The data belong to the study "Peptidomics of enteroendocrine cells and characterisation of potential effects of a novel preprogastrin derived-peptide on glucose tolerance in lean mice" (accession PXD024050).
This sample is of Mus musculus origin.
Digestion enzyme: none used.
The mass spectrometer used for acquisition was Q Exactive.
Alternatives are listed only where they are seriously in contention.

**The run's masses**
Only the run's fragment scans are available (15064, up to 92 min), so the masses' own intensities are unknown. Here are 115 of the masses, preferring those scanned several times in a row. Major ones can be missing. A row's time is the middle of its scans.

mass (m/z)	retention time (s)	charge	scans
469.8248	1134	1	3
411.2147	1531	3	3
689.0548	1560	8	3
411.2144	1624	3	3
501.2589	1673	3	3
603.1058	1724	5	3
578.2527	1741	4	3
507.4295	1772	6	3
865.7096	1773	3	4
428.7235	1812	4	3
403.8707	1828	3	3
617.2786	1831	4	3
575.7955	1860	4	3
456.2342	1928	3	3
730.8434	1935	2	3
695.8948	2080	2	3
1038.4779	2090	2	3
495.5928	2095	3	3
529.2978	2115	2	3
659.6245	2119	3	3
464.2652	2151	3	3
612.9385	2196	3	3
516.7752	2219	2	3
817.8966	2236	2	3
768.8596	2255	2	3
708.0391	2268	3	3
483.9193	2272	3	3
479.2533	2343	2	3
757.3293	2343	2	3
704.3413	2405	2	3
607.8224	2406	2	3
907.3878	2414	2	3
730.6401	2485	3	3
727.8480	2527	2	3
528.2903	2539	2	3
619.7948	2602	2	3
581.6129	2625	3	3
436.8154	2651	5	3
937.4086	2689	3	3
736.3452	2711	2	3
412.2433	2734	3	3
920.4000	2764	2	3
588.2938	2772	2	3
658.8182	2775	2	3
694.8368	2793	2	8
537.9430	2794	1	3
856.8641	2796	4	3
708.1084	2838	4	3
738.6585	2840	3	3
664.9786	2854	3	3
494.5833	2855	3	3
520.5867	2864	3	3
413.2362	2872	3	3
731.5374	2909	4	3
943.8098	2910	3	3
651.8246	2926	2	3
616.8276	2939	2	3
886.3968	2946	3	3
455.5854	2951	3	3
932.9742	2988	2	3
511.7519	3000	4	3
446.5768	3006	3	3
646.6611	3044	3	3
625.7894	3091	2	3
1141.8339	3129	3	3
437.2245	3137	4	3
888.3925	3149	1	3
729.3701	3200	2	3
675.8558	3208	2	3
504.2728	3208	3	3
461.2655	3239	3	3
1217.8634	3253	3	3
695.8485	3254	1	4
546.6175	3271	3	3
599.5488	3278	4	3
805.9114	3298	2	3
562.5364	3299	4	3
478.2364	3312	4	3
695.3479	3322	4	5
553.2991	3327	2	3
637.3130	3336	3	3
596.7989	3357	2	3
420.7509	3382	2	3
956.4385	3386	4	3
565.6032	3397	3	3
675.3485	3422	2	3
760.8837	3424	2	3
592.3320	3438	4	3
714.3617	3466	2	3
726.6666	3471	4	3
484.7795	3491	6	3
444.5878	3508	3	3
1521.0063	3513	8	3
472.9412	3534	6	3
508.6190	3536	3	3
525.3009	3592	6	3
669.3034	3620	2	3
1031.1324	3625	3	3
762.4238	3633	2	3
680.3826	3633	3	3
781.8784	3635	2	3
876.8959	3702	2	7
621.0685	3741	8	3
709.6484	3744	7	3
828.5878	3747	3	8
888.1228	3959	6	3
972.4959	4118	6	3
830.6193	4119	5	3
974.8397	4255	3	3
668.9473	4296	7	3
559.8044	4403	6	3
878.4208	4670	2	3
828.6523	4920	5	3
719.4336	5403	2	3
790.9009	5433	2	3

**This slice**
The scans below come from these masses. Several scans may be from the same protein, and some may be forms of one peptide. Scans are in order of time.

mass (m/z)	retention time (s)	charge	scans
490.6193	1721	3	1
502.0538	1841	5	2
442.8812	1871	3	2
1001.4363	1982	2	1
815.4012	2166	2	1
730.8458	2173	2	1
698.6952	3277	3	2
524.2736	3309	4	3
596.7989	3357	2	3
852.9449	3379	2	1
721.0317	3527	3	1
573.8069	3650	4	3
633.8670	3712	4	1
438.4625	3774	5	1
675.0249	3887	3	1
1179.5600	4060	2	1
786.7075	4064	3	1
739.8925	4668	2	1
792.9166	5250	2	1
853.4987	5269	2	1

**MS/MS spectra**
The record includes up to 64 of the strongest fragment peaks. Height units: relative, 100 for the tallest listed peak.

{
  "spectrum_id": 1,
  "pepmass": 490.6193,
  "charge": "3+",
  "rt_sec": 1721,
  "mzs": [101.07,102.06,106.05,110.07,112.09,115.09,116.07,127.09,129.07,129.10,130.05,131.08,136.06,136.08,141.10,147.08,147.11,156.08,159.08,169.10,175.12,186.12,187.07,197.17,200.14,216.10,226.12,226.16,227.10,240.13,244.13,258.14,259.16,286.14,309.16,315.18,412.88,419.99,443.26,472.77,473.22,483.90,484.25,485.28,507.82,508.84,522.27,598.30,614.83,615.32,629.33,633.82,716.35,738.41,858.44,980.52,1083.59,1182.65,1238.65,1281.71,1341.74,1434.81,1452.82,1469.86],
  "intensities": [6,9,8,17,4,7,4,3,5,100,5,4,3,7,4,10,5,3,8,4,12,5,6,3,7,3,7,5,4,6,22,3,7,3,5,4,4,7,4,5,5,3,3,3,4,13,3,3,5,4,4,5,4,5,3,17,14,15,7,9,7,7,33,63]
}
Putative peptide: KLNKKAASGEAKPQ, very likely, 90%
From: Histone H1.2 (H1-2, P15864)
Matched peaks: {"147.08": "y1 +Q", "244.13": "y2 +P", "443.26": "y4 +AK", "629.33": "y6 +GE", "716.35": "y7 +S", "858.44": "y9 +AA", "614.83": "y12++ +NKK", "1341.74": "y13 +L", "129.07": "y1-H2O", "130.05": "y1-NH3", "226.12": "y2-H2O", "227.10": "y2-NH3", "101.07": "imm(Q)", "102.06": "imm(E)"}

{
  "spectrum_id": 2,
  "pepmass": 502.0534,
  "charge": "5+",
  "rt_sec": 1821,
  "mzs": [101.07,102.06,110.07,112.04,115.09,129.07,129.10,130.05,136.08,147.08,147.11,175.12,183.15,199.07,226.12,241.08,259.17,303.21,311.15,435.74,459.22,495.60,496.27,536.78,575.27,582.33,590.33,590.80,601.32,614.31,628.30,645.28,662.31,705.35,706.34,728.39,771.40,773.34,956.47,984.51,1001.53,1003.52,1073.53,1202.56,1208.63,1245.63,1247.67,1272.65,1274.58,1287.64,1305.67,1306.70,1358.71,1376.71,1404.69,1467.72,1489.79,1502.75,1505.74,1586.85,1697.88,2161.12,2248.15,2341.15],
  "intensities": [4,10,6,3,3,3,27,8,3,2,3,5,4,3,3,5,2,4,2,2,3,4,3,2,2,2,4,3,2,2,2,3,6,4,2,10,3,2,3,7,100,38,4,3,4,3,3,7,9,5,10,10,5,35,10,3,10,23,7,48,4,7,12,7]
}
Putative peptide: (ac)-SESGSKSSQPLASKQEKDGTEKR, near certain, 99%
From: High mobility group protein HMG-I/HMG-Y (Hmga1, P17095)
Matched peaks: {"175.12": "y1 +R", "303.21": "y2 +K", "590.33": "y5 +GTE", "705.35": "y6 +D", "1305.67": "y11", "1376.71": "y12 +A", "1489.79": "y13 +L", "1586.85": "y14 +P", "601.32": "y16+++ +SQ", "2161.12": "y20", "2248.15": "y21 +S", "130.05": "b1 +(ac)-S", "1073.53": "y9-NH3", "1358.71": "y12-H2O", "1697.88": "y15-NH3", "241.08": "b2-H2O", "102.06": "a1"}

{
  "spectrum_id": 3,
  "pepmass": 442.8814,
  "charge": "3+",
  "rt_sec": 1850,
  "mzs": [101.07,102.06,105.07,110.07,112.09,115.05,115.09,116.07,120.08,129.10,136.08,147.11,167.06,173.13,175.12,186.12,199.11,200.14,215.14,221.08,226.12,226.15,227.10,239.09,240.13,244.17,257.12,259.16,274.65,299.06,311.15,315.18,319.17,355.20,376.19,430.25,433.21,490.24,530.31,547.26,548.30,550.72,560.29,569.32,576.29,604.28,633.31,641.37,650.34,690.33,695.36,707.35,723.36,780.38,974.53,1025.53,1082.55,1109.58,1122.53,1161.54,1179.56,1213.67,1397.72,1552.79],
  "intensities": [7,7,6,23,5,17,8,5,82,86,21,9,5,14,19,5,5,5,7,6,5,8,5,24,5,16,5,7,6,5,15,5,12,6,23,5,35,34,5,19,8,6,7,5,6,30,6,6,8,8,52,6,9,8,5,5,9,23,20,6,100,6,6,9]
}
Putative peptide: FGDTRDSSLGGSK, toss-up, 45%
From: Probable ATP-dependent DNA helicase HFM1 (Hfm1, D3Z4R1), if the peptide is right
Matched peaks: {"147.11": "y1 +K", "548.30": "y6", "274.65": "y6++", "1122.53": "y11", "1179.56": "y12 +G", "490.24": "b9++", "547.26": "b11++ +GG", "129.10": "y1-H2O", "1161.54": "y12-H2O", "112.09": "imm(R-NH3)", "120.08": "imm(F)"}

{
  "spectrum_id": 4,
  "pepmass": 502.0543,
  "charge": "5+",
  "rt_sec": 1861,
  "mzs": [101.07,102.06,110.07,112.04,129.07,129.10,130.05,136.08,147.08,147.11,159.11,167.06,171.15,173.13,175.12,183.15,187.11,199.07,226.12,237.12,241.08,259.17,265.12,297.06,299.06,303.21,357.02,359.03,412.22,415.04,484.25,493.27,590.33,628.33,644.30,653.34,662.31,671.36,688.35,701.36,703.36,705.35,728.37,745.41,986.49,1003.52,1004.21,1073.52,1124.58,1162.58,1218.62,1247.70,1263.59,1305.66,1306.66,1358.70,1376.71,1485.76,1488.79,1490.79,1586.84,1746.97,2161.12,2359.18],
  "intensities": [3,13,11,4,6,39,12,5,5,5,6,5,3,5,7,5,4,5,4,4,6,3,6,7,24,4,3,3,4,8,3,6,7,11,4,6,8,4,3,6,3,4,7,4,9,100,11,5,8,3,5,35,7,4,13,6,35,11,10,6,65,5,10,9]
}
The same precursor as scan 2. The peaks in common include scan 2's y1, y2, y5, y6, y11, y12, y14 and y20.
Putative peptide: (ac)-SESGSKSSQPLASKQEKDGTEKR, near certain, 99%
From: High mobility group protein HMG-I/HMG-Y (Hmga1, P17095)
Matched peaks: {"175.12": "y1 +R", "303.21": "y2 +K", "590.33": "y5 +GTE", "705.35": "y6 +D", "1305.66": "y11", "653.34": "y11++", "1376.71": "y12 +A", "745.41": "y13++ +L", "1586.84": "y14 +P", "2161.12": "y20", "1124.58": "y21++ +S", "130.05": "b1 +(ac)-S", "1073.52": "y9-NH3", "1358.70": "y12-H2O", "2359.18": "y22-H2O", "241.08": "b2-H2O", "102.06": "a1"}

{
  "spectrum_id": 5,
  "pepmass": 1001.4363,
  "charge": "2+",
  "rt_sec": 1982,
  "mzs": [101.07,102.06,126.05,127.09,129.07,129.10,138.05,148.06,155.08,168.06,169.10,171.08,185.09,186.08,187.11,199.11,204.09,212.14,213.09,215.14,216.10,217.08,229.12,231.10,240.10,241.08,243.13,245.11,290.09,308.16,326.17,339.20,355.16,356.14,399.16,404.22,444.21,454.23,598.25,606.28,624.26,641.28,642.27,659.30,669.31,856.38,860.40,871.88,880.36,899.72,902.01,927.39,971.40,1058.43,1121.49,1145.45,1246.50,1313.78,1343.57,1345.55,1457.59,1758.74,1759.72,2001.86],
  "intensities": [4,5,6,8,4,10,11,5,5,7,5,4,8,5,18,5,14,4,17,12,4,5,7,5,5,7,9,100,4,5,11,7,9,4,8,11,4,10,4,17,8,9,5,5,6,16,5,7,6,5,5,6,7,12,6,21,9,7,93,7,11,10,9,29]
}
Putative peptide: LESGGTNPTSSDSYSDRASA, near certain, 99%
From: Protein phosphatase 1 regulatory subunit 12B (Ppp1r12b, Q8BG95)
Matched peaks: {"404.22": "y4", "606.28": "y6 +SD", "856.38": "y8 +SY", "971.40": "y9 +D", "1058.43": "y10 +S", "1145.45": "y11 +S", "1246.50": "y12 +T", "1343.57": "y13 +P", "1457.59": "y14 +N", "1759.72": "y18", "880.36": "y18++", "243.13": "b2 +LE", "444.21": "b5 +SGG", "659.30": "b7 +TN", "641.28": "b7-H2O", "642.27": "b7-NH3", "927.39": "b10-NH3", "215.14": "a2", "2001.86": "precursor", "216.10": "GGT internal", "102.06": "imm(E)"}

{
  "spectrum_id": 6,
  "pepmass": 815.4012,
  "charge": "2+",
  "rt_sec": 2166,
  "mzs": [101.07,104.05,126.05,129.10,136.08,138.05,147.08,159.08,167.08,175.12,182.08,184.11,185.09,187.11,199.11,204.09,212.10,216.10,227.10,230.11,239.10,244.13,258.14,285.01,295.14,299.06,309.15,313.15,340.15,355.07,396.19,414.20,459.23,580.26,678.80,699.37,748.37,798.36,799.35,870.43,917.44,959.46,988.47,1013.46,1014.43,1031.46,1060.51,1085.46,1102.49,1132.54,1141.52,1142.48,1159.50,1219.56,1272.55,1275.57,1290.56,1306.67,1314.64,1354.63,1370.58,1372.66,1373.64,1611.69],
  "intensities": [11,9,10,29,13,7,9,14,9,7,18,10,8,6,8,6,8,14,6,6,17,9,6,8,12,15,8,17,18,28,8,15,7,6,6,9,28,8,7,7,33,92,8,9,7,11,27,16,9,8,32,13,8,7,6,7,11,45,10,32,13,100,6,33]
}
Putative peptide: TGVPSQTPNPYANQR, very likely, 90%
From: Mucin-13 (Muc13, P19467)
Matched peaks: {"175.12": "y1 +R", "748.37": "y6", "959.46": "y8 +PN", "1060.51": "y9 +T", "1372.66": "y12 +PSQ", "159.08": "b2 +TG", "258.14": "b3 +V", "1354.63": "y12-H2O", "295.14": "PSQ-H2O internal", "309.15": "PNP internal", "313.15": "PSQ internal", "414.20": "PSQT internal", "101.07": "imm(Q)", "136.08": "imm(Y)"}

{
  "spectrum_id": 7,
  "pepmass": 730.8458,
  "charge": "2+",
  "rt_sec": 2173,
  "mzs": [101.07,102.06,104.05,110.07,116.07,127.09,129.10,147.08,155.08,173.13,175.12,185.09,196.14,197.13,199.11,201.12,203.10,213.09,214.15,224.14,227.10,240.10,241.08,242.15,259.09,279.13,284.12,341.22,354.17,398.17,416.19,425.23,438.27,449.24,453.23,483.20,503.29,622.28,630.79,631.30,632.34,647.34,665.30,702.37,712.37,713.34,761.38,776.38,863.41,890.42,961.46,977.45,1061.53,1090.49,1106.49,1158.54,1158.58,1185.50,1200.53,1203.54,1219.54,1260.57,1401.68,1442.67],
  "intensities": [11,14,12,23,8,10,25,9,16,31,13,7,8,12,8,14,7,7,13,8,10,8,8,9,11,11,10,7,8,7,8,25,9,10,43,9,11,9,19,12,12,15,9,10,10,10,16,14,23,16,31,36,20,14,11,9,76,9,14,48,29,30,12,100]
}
Putative peptide: SLGPENSETELER, near certain, 99%
From: Shootin-1 (Shtn1, Q8K2Q9)
Matched peaks: {"175.12": "y1 +R", "647.34": "y5", "776.38": "y6 +E", "863.41": "y7 +S", "977.45": "y8 +N", "1106.49": "y9 +E", "1203.54": "y10 +P", "1260.57": "y11 +G", "630.79": "y11++", "201.12": "b2 +SL", "622.28": "y11-NH3++", "173.13": "a2", "284.12": "GPE internal", "102.06": "imm(E)"}

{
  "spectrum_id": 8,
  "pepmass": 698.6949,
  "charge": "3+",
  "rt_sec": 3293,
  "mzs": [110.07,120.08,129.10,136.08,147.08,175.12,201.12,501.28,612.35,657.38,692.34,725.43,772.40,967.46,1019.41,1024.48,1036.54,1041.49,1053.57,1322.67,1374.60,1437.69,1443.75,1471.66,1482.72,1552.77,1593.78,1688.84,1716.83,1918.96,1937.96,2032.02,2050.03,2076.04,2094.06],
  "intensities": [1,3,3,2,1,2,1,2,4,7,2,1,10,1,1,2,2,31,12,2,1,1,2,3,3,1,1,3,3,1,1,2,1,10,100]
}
Putative peptide: RVLQDLVNDGPDDRPAGTR, very likely, 90%
From: PDZ and LIM domain protein 3 (Pdlim3, O70209)
Matched peaks: {"175.12": "y1 +R", "501.28": "y5", "657.38": "y6 +R", "772.40": "y7 +D", "1041.49": "y10 +GPD", "1482.72": "y14", "1937.96": "y18", "612.35": "b5", "725.43": "b6 +L", "1053.57": "b9 +VND", "1322.67": "b12 +GPD", "1437.69": "b13 +D", "1593.78": "b14 +R", "967.46": "y9-NH3", "1024.48": "y10-NH3", "120.08": "b2-NH3++", "1036.54": "b9-NH3", "2094.06": "precursor"}

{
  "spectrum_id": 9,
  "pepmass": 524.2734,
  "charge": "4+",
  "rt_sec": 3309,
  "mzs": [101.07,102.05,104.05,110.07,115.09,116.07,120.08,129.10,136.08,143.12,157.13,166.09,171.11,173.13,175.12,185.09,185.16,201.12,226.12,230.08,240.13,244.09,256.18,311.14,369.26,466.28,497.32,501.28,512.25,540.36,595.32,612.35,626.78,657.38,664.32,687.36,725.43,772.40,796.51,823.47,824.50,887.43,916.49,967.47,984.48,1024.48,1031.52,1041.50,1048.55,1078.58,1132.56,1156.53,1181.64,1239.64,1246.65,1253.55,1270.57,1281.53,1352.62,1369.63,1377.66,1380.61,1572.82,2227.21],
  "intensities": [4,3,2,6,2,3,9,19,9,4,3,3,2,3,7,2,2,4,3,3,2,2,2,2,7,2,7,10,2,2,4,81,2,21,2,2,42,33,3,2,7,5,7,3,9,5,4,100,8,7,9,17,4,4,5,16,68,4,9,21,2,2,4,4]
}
The same neutral mass as scan 8, at another charge and at about the same time. Shared peaks include scan 8's b5, b6, y1, y5, y6, y7 and y10.
Putative peptide: RVLQDLVNDGPDDRPAGTR, near certain, 99%
From: PDZ and LIM domain protein 3 (Pdlim3, O70209)
Matched peaks: {"175.12": "y1 +R", "501.28": "y5", "657.38": "y6 +R", "772.40": "y7 +D", "887.43": "y8 +D", "984.48": "y9 +P", "1041.50": "y10 +G", "1156.53": "y11 +D", "1270.57": "y12 +N", "1369.63": "y13 +V", "256.18": "b2 +RV", "369.26": "b3 +L", "497.32": "b4 +Q", "612.35": "b5 +D", "725.43": "b6 +L", "824.50": "b7 +V", "1024.48": "y10-NH3", "512.25": "y10-H2O++", "1253.55": "y12-NH3", "626.78": "y12-H2O++", "1352.62": "y13-NH3", "120.08": "b2-NH3++", "595.32": "b5-NH3", "796.51": "a7", "226.12": "PAG internal", "230.08": "ND internal", "244.09": "QD internal"}

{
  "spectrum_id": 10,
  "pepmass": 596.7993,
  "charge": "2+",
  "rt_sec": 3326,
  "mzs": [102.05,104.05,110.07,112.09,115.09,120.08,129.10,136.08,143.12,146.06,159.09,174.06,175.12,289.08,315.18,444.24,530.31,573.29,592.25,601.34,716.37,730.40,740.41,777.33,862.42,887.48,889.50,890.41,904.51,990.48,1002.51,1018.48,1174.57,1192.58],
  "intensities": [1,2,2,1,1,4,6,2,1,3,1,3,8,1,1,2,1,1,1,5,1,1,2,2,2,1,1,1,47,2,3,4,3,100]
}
Putative peptide: YDEAIANLQR, likely, 75%
From: E3 ubiquitin-protein ligase CHIP (Stub1, Q9WUD1), if the peptide is right
Matched peaks: {"175.12": "y1 +R", "530.31": "y4 +NLQ", "601.34": "y5 +A", "592.25": "b5", "777.33": "b7 +AN", "890.41": "b8 +L", "1018.48": "b9 +Q", "990.48": "a9", "1192.58": "precursor", "102.05": "imm(E)", "112.09": "imm(R-NH3)", "136.08": "imm(Y)"}

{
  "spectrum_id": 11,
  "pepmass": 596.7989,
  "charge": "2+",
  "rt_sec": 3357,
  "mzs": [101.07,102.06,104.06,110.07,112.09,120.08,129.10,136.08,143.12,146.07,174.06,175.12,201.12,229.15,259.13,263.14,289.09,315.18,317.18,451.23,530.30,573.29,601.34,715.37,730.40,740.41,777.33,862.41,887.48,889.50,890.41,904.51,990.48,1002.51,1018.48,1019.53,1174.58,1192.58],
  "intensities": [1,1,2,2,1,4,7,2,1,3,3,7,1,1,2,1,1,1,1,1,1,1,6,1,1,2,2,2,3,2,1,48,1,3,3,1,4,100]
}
Putative peptide: YDEAIANLQR, very likely, 90%
From: E3 ubiquitin-protein ligase CHIP (Stub1, Q9WUD1)
Matched peaks: {"175.12": "y1 +R", "530.30": "y4 +NLQ", "601.34": "y5 +A", "777.33": "b7", "890.41": "b8 +L", "1018.48": "b9 +Q", "990.48": "a9", "1192.58": "precursor", "136.08": "imm(Y)"}

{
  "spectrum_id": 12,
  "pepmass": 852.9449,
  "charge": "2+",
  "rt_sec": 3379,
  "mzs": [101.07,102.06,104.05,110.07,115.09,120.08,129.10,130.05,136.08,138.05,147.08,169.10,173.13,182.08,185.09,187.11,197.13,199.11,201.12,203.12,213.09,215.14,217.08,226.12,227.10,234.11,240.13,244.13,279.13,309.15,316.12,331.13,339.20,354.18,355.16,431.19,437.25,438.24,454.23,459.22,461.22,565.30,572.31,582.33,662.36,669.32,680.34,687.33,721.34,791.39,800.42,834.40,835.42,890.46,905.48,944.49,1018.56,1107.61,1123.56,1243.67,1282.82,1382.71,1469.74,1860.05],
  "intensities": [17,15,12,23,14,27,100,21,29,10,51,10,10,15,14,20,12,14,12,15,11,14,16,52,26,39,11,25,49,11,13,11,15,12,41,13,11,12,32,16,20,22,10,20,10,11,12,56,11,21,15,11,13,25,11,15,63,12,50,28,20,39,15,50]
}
Putative peptide: KVPEQPPELPQLDSQ, very likely, 90%
From: Nucleobindin-1 (Nucb1, Q02819)
Matched peaks: {"147.08": "y1 +Q", "234.11": "y2 +S", "687.33": "y6", "800.42": "y7 +L", "1123.56": "y10 +PPE", "582.33": "b5", "905.48": "b8 +PPE", "1018.56": "b9 +L", "1243.67": "b11 +PQ", "130.05": "y1-NH3", "217.08": "y2-NH3", "331.13": "y3-H2O", "669.32": "y6-H2O", "437.25": "b4-NH3", "565.30": "b5-NH3", "662.36": "b6-NH3", "339.20": "LPQ internal", "355.16": "PEQ internal", "454.23": "VPEQ internal", "102.06": "imm(E)"}

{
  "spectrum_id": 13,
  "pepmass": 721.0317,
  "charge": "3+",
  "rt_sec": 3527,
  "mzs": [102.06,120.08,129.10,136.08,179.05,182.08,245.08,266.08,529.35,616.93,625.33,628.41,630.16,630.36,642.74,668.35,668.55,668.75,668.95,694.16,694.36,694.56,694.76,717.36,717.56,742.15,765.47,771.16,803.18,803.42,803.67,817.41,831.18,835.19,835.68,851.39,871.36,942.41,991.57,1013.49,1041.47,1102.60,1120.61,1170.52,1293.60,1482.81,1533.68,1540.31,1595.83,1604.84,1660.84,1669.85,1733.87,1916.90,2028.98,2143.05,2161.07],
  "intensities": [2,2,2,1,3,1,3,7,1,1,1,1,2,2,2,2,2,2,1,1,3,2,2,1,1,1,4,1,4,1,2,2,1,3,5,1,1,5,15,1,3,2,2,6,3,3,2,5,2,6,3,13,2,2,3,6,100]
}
Putative peptide: (ac)-AQERPSC(cam)AVEPEHVQRLL, very likely, 90%
From: Cytidine deaminase (Cda, P56389)
Matched peaks: {"529.35": "y4", "628.41": "y5 +V", "765.47": "y6 +H", "991.57": "y8 +PE", "1120.61": "y9 +E", "871.36": "b7", "942.41": "b8 +A", "1041.47": "b9 +V", "1170.52": "b10 +E", "1533.68": "b13 +PEH", "1916.90": "b16 +VQR", "1102.60": "y9-H2O", "717.36": "y12-NH3++", "2161.07": "precursor", "102.06": "imm(E)"}

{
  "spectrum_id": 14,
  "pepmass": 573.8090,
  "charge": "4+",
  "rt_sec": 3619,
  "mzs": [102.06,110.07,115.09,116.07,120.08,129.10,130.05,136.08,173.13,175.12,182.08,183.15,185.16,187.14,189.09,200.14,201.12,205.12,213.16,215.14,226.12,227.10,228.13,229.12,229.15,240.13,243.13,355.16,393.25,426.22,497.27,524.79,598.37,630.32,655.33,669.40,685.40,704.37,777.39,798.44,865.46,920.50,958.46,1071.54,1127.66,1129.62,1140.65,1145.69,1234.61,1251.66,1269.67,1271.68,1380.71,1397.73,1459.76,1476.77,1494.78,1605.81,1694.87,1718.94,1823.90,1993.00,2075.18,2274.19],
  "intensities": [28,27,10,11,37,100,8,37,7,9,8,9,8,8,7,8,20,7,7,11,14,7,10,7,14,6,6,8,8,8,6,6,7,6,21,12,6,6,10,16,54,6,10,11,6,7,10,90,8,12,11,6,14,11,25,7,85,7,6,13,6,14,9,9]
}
Putative peptide: KINLEAEPQEFKPIGTAHNR, near certain, 99%
From: PDZ and LIM domain protein 3 (Pdlim3, O70209)
Matched peaks: {"175.12": "y1 +R", "426.22": "y3 +HN", "655.33": "y6 +GTA", "865.46": "y8 +PI", "1269.67": "y11 +EFK", "1397.73": "y12 +Q", "1494.78": "y13 +P", "1694.87": "y15 +AE", "1823.90": "y16 +E", "669.40": "b6", "798.44": "b7 +E", "1251.66": "y11-H2O", "1380.71": "y12-NH3", "1476.77": "y13-H2O", "1605.81": "y14-H2O", "355.16": "EPQ internal", "102.06": "imm(E)", "110.07": "imm(H)", "120.08": "imm(F)"}

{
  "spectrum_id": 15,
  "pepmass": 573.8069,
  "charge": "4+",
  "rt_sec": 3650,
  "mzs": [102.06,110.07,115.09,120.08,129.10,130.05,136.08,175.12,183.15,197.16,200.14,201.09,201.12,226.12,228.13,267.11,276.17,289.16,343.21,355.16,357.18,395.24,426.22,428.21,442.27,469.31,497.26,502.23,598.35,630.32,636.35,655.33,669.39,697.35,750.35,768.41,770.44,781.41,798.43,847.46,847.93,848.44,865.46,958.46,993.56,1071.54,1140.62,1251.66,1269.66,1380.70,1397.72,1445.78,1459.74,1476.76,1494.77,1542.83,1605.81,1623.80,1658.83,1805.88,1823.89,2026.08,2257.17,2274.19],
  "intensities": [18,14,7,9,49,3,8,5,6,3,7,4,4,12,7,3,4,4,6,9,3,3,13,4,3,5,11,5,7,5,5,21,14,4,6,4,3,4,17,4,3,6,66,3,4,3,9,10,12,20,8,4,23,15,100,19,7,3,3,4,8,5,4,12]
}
Same precursor as scan 14. The peaks in common include that scan's y1, y3, y6, y8, y11, y12, y13 and y16.
Putative peptide: KINLEAEPQEFKPIGTAHNR, near certain, 99%
From: PDZ and LIM domain protein 3 (Pdlim3, O70209)
Matched peaks: {"175.12": "y1 +R", "289.16": "y2 +N", "426.22": "y3 +H", "497.26": "y4 +A", "655.33": "y6 +GT", "768.41": "y7 +I", "865.46": "y8 +P", "993.56": "y9 +K", "1140.62": "y10 +F", "1269.66": "y11 +E", "1397.72": "y12 +Q", "1494.77": "y13 +P", "1623.80": "y14 +E", "847.93": "y15++ +A", "1823.89": "y16 +E", "469.31": "b4", "598.35": "b5 +E", "669.39": "b6 +A", "798.43": "b7 +E", "847.46": "y8-H2O", "848.44": "y8-NH3", "1251.66": "y11-H2O", "1380.70": "y12-NH3", "1476.76": "y13-H2O", "1605.81": "y14-H2O", "1805.88": "y16-H2O", "781.41": "b7-NH3", "770.44": "a7", "200.14": "IN-CO internal", "201.09": "EA internal", "226.12": "PQ internal", "228.13": "IN internal", "276.17": "FK internal", "355.16": "EPQ internal", "357.18": "NLE internal", "428.21": "NLEA internal", "502.23": "PQEF internal", "630.32": "PQEFK internal", "102.06": "imm(E)", "110.07": "imm(H)", "120.08": "imm(F)"}

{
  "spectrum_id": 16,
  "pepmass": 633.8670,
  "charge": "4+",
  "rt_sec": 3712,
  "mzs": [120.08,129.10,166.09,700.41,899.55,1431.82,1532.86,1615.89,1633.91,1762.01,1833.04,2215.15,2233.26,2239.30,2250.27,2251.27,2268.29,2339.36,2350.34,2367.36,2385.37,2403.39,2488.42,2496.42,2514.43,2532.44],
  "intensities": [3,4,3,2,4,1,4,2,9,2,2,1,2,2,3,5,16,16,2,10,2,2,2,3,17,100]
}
Putative peptide: (ac)-SSKRAKAKTTKKRPQRATSNVF, very likely, 90%
From: Myosin regulatory light polypeptide 9 (Myl9, Q9CQ19)
Matched peaks: {"166.09": "y1 +F", "1431.82": "y12", "1532.86": "y13 +T", "1633.91": "y14 +T", "1762.01": "y15 +K", "1833.04": "y16 +A", "2403.39": "y21", "700.41": "b6", "899.55": "b8 +AK", "2268.29": "b20", "2367.36": "b21 +V", "1615.89": "y14-H2O", "2385.37": "y21-H2O", "2250.27": "b20-H2O", "2251.27": "b20-NH3", "2350.34": "b21-NH3", "2339.36": "a21", "2532.44": "precursor", "120.08": "imm(F)"}

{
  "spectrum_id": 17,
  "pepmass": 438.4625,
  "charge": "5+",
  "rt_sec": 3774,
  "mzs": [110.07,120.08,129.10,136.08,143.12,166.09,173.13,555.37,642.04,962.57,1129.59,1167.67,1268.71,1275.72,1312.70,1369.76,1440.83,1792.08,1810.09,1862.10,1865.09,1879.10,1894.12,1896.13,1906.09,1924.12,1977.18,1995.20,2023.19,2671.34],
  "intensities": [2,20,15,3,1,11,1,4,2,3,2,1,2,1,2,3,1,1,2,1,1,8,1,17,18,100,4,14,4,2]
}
Relative to scan 16, the neutral mass is about 344.16 Da lighter. Shared peaks include that scan's y1. Moved by the same mass: scan 16's b8 to 555.37 (b5 here), b20 to 1924.12 (b17 here), b21 to 2023.19 (b18 here).
Putative peptide: RAKAKTTKKRPQRATSNVF, toss-up, 60%
From: Myosin regulatory light polypeptide 9 (Myl9, Q9CQ19), if the peptide is right
Matched peaks: {"166.09": "y1 +F", "555.37": "b5", "1810.09": "b16", "1924.12": "b17 +N", "962.57": "b17++", "642.04": "b17+++", "2023.19": "b18 +V", "1792.08": "b16-H2O", "1906.09": "b17-H2O", "1896.13": "a17", "1995.20": "a18", "120.08": "imm(F)"}

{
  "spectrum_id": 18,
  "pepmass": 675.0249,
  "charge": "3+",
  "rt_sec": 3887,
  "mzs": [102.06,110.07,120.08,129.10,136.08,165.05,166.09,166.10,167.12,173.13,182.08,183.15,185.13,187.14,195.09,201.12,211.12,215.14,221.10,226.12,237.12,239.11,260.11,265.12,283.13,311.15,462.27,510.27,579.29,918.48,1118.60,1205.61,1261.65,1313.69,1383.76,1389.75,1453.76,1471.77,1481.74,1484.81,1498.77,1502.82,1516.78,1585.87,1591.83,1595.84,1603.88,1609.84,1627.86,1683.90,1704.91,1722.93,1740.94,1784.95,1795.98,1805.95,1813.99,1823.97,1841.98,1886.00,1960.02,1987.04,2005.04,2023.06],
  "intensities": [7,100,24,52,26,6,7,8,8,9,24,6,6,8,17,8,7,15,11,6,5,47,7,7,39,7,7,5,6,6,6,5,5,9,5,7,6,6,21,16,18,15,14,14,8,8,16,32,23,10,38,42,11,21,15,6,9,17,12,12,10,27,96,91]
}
Putative peptide: HTTGLSLNNERLYKLTY, near certain, 99%
From: Microsomal triglyceride transfer protein large subunit (Mttp, O08601)
Matched peaks: {"182.08": "y1 +Y", "283.13": "y2 +T", "1313.69": "y10", "1683.90": "y14", "1784.95": "y15 +T", "1886.00": "y16 +T", "239.11": "b2 +HT", "510.27": "b5 +TGL", "1627.86": "b14", "1740.94": "b15 +L", "1841.98": "b16 +T", "265.12": "y2-H2O", "221.10": "b2-H2O", "579.29": "b6-H2O", "1205.61": "b11-H2O", "1481.74": "b13-H2O", "1609.84": "b14-H2O", "1722.93": "b15-H2O", "1823.97": "b16-H2O", "211.12": "a2", "1813.99": "a16", "2023.06": "precursor", "173.13": "LS-CO internal", "187.14": "LT-CO internal", "201.12": "LS internal", "215.14": "LT internal", "102.06": "imm(E)", "110.07": "imm(H)", "136.08": "imm(Y)"}

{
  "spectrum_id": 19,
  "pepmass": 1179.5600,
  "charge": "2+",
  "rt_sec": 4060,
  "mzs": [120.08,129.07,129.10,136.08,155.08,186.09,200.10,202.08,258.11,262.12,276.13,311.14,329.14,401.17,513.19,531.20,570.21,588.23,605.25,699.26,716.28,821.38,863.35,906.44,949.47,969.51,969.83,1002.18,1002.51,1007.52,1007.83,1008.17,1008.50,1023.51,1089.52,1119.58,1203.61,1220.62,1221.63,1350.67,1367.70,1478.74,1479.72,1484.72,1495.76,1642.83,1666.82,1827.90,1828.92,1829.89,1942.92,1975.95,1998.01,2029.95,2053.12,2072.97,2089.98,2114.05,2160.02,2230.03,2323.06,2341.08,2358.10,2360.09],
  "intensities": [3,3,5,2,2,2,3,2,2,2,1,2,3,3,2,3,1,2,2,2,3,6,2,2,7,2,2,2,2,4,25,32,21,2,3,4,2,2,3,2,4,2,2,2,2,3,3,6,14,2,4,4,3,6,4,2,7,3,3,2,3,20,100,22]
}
Putative peptide: AGAESDGQFQFTGIKKYFNSY, near certain, 99%
From: ATP synthase F(0) complex subunit k, mitochondrial (Atp5mk, Q78IK2)
Matched peaks: {"821.38": "y6", "949.47": "y7 +K", "1119.58": "y9 +GI", "1220.62": "y10 +T", "1367.70": "y11 +F", "1495.76": "y12 +Q", "1642.83": "y13 +F", "1827.90": "y15 +GQ", "1942.92": "y16 +D", "2029.95": "y17 +S", "2230.03": "y19 +AE", "129.07": "b2 +AG", "200.10": "b3 +A", "329.14": "b4 +E", "531.20": "b6 +SD", "588.23": "b7 +G", "716.28": "b8 +Q", "863.35": "b9 +F", "1975.95": "b18", "2089.98": "b19 +N", "1203.61": "y10-NH3", "1350.67": "y11-NH3", "1478.74": "y12-NH3", "311.14": "b4-H2O", "513.19": "b6-H2O", "570.21": "b7-H2O", "699.26": "b8-NH3", "906.44": "b17-NH3++", "2072.97": "b19-NH3", "2160.02": "b20-NH3", "2358.10": "precursor", "258.11": "GAE internal", "120.08": "imm(F)", "136.08": "imm(Y)"}

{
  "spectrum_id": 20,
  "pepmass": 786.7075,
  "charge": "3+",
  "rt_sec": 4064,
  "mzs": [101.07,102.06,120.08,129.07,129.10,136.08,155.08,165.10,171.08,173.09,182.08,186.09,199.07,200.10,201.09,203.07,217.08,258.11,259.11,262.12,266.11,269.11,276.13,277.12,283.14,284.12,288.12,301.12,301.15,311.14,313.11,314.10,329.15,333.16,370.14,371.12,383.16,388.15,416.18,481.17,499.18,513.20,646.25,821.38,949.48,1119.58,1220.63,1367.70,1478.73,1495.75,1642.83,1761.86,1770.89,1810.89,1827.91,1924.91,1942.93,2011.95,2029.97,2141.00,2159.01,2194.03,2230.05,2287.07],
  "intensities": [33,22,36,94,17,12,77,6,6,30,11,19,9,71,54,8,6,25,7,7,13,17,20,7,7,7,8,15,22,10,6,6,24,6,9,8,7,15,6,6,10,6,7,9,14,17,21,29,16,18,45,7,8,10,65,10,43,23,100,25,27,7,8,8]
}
The same neutral mass as scan 19, at another charge and at about the same time. The peaks in common include that scan's y10, y11, y12, y13, y15, y16, y17 and y19.
Putative peptide: AGAESDGQFQFTGIKKYFNSY, near certain, 99%
From: ATP synthase F(0) complex subunit k, mitochondrial (Atp5mk, Q78IK2)
Matched peaks: {"182.08": "y1 +Y", "269.11": "y2 +S", "383.16": "y3 +N", "821.38": "y6 +KYF", "949.48": "y7 +K", "1119.58": "y9 +GI", "1220.63": "y10 +T", "1367.70": "y11 +F", "1495.75": "y12 +Q", "1642.83": "y13 +F", "1770.89": "y14 +Q", "1827.91": "y15 +G", "1942.93": "y16 +D", "2029.97": "y17 +S", "2159.01": "y18 +E", "2230.05": "y19 +A", "2287.07": "y20 +G", "129.07": "b2 +AG", "200.10": "b3 +A", "329.15": "b4 +E", "416.18": "b5 +S", "1478.73": "y12-NH3", "1924.91": "y16-H2O", "2011.95": "y17-H2O", "2141.00": "y18-H2O", "311.14": "b4-H2O", "513.20": "b6-H2O", "1810.89": "b17-H2O", "101.07": "a2", "301.15": "a4", "173.09": "AE-CO internal", "186.09": "GQ internal", "199.07": "ES-H2O internal", "201.09": "AE internal", "203.07": "SD internal", "217.08": "ES internal", "258.11": "GAE internal", "262.12": "FN internal", "276.13": "QF internal", "301.12": "DGQ internal", "333.16": "GQF internal", "388.15": "SDGQ internal", "102.06": "imm(E)", "120.08": "imm(F)", "136.08": "imm(Y)"}

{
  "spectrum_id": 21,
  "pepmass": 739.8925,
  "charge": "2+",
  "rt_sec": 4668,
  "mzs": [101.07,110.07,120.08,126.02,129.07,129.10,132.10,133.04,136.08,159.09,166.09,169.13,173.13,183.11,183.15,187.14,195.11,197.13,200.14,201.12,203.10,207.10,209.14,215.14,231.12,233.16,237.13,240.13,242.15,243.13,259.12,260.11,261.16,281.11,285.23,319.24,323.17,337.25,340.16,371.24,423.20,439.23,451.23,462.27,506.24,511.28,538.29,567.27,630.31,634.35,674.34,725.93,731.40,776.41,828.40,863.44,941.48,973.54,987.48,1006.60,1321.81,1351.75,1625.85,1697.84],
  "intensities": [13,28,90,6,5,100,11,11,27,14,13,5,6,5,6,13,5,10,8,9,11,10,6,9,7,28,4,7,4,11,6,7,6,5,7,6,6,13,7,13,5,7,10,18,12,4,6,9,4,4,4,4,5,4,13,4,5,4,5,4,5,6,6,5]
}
Putative peptide: PQNVVLPGPAPWGF, near certain, 99%
From: PDZ and LIM domain protein 3 (Pdlim3, O70209)
Matched peaks: {"166.09": "y1 +F", "506.24": "y4 +PWG", "828.40": "y8", "941.48": "y9 +L", "340.16": "b3 +PQN", "439.23": "b4 +V", "538.29": "b5 +V", "973.54": "b10", "634.35": "b6-NH3", "731.40": "b7-NH3", "323.17": "PGPA internal", "101.07": "imm(Q)", "120.08": "imm(F)", "159.09": "imm(W)"}

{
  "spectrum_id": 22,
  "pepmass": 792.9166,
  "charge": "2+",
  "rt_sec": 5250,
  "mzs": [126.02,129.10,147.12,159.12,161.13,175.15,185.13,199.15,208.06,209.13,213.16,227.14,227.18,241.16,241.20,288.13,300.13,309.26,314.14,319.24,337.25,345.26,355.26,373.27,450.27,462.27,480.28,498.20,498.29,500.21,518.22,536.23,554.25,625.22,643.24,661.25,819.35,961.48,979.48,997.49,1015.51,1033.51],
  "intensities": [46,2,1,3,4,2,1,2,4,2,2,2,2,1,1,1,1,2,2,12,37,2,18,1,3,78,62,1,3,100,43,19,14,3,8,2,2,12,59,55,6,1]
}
Putative peptide: not identified

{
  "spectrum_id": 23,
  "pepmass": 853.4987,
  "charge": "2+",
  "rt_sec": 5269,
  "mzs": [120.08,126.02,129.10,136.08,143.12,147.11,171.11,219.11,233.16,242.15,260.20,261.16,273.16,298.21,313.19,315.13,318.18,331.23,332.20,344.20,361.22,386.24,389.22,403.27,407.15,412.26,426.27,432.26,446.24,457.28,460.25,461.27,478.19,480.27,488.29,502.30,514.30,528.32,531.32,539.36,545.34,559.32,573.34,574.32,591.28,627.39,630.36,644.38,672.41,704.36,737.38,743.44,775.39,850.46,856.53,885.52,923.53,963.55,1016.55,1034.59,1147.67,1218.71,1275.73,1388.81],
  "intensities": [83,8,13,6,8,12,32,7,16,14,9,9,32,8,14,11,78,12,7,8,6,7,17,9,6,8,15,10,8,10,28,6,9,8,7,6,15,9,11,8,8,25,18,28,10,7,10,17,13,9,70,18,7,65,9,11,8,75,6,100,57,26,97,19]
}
Putative peptide: VAFLGALALIYNEALK, near certain, 99%
From: Protein S100-A6 (S100a6, P14069)
Matched peaks: {"147.11": "y1 +K", "260.20": "y2 +L", "331.23": "y3 +A", "574.32": "y5 +NE", "737.38": "y6 +Y", "850.46": "y7 +I", "963.55": "y8 +L", "1034.59": "y9 +A", "1147.67": "y10 +L", "1218.71": "y11 +A", "1275.73": "y12 +G", "1388.81": "y13 +L", "171.11": "b2 +VA", "318.18": "b3 +F", "488.29": "b5 +LG", "559.32": "b6 +A", "672.41": "b7 +L", "743.44": "b8 +A", "856.53": "b9 +L", "129.10": "y1-H2O", "143.12": "a2", "219.11": "AF internal", "233.16": "FL-CO internal", "242.15": "LGA internal", "261.16": "FL internal", "298.21": "LAL internal", "313.19": "GALA internal", "315.13": "NEA internal", "332.20": "AFL internal", "389.22": "AFLG internal", "407.15": "YNE internal", "478.19": "YNEA internal", "120.08": "imm(F)", "136.08": "imm(Y)"}

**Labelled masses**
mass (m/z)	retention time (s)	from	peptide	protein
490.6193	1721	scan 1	KLNKKAASGEAKPQ	H1-2
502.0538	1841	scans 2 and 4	(ac)-SESGSKSSQPLASKQEKDGTEKR	Hmga1
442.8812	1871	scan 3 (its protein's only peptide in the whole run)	FGDTRDSSLGGSK (only a guess)	Hfm1, if the peptide is right (rests on one peptide)
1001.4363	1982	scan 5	LESGGTNPTSSDSYSDRASA	Ppp1r12b
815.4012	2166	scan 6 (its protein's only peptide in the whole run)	TGVPSQTPNPYANQR	Muc13 (rests on one peptide)
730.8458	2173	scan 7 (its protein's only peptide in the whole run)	SLGPENSETELER	Shtn1 (rests on one peptide)
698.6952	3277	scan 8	RVLQDLVNDGPDDRPAGTR	Pdlim3
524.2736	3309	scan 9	RVLQDLVNDGPDDRPAGTR	Pdlim3
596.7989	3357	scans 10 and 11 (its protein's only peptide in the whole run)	YDEAIANLQR	Stub1 (rests on one peptide)
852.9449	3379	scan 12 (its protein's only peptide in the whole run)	KVPEQPPELPQLDSQ	Nucb1 (rests on one peptide)
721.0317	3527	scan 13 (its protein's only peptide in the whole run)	(ac)-AQERPSC(cam)AVEPEHVQRLL	Cda (rests on one peptide)
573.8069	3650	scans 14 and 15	KINLEAEPQEFKPIGTAHNR	Pdlim3
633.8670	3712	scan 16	(ac)-SSKRAKAKTTKKRPQRATSNVF	Myl9
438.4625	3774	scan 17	RAKAKTTKKRPQRATSNVF (uncertain)	Myl9, if the peptide is right
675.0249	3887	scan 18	HTTGLSLNNERLYKLTY	Mttp
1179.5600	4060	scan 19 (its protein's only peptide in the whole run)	AGAESDGQFQFTGIKKYFNSY	Atp5mk (rests on one peptide)
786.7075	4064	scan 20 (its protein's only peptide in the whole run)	AGAESDGQFQFTGIKKYFNSY	Atp5mk (rests on one peptide)
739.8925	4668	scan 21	PQNVVLPGPAPWGF	Pdlim3
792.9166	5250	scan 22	unassigned	-
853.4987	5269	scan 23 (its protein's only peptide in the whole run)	VAFLGALALIYNEALK	S100a6 (rests on one peptide)

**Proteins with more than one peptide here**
- Scans 8, 9, 14, 15 and 21: 3 peptides of PDZ and LIM domain protein 3 (Pdlim3, O70209). These scans cover residues 2-15, 102-121 and 206-224 of its 316 residues.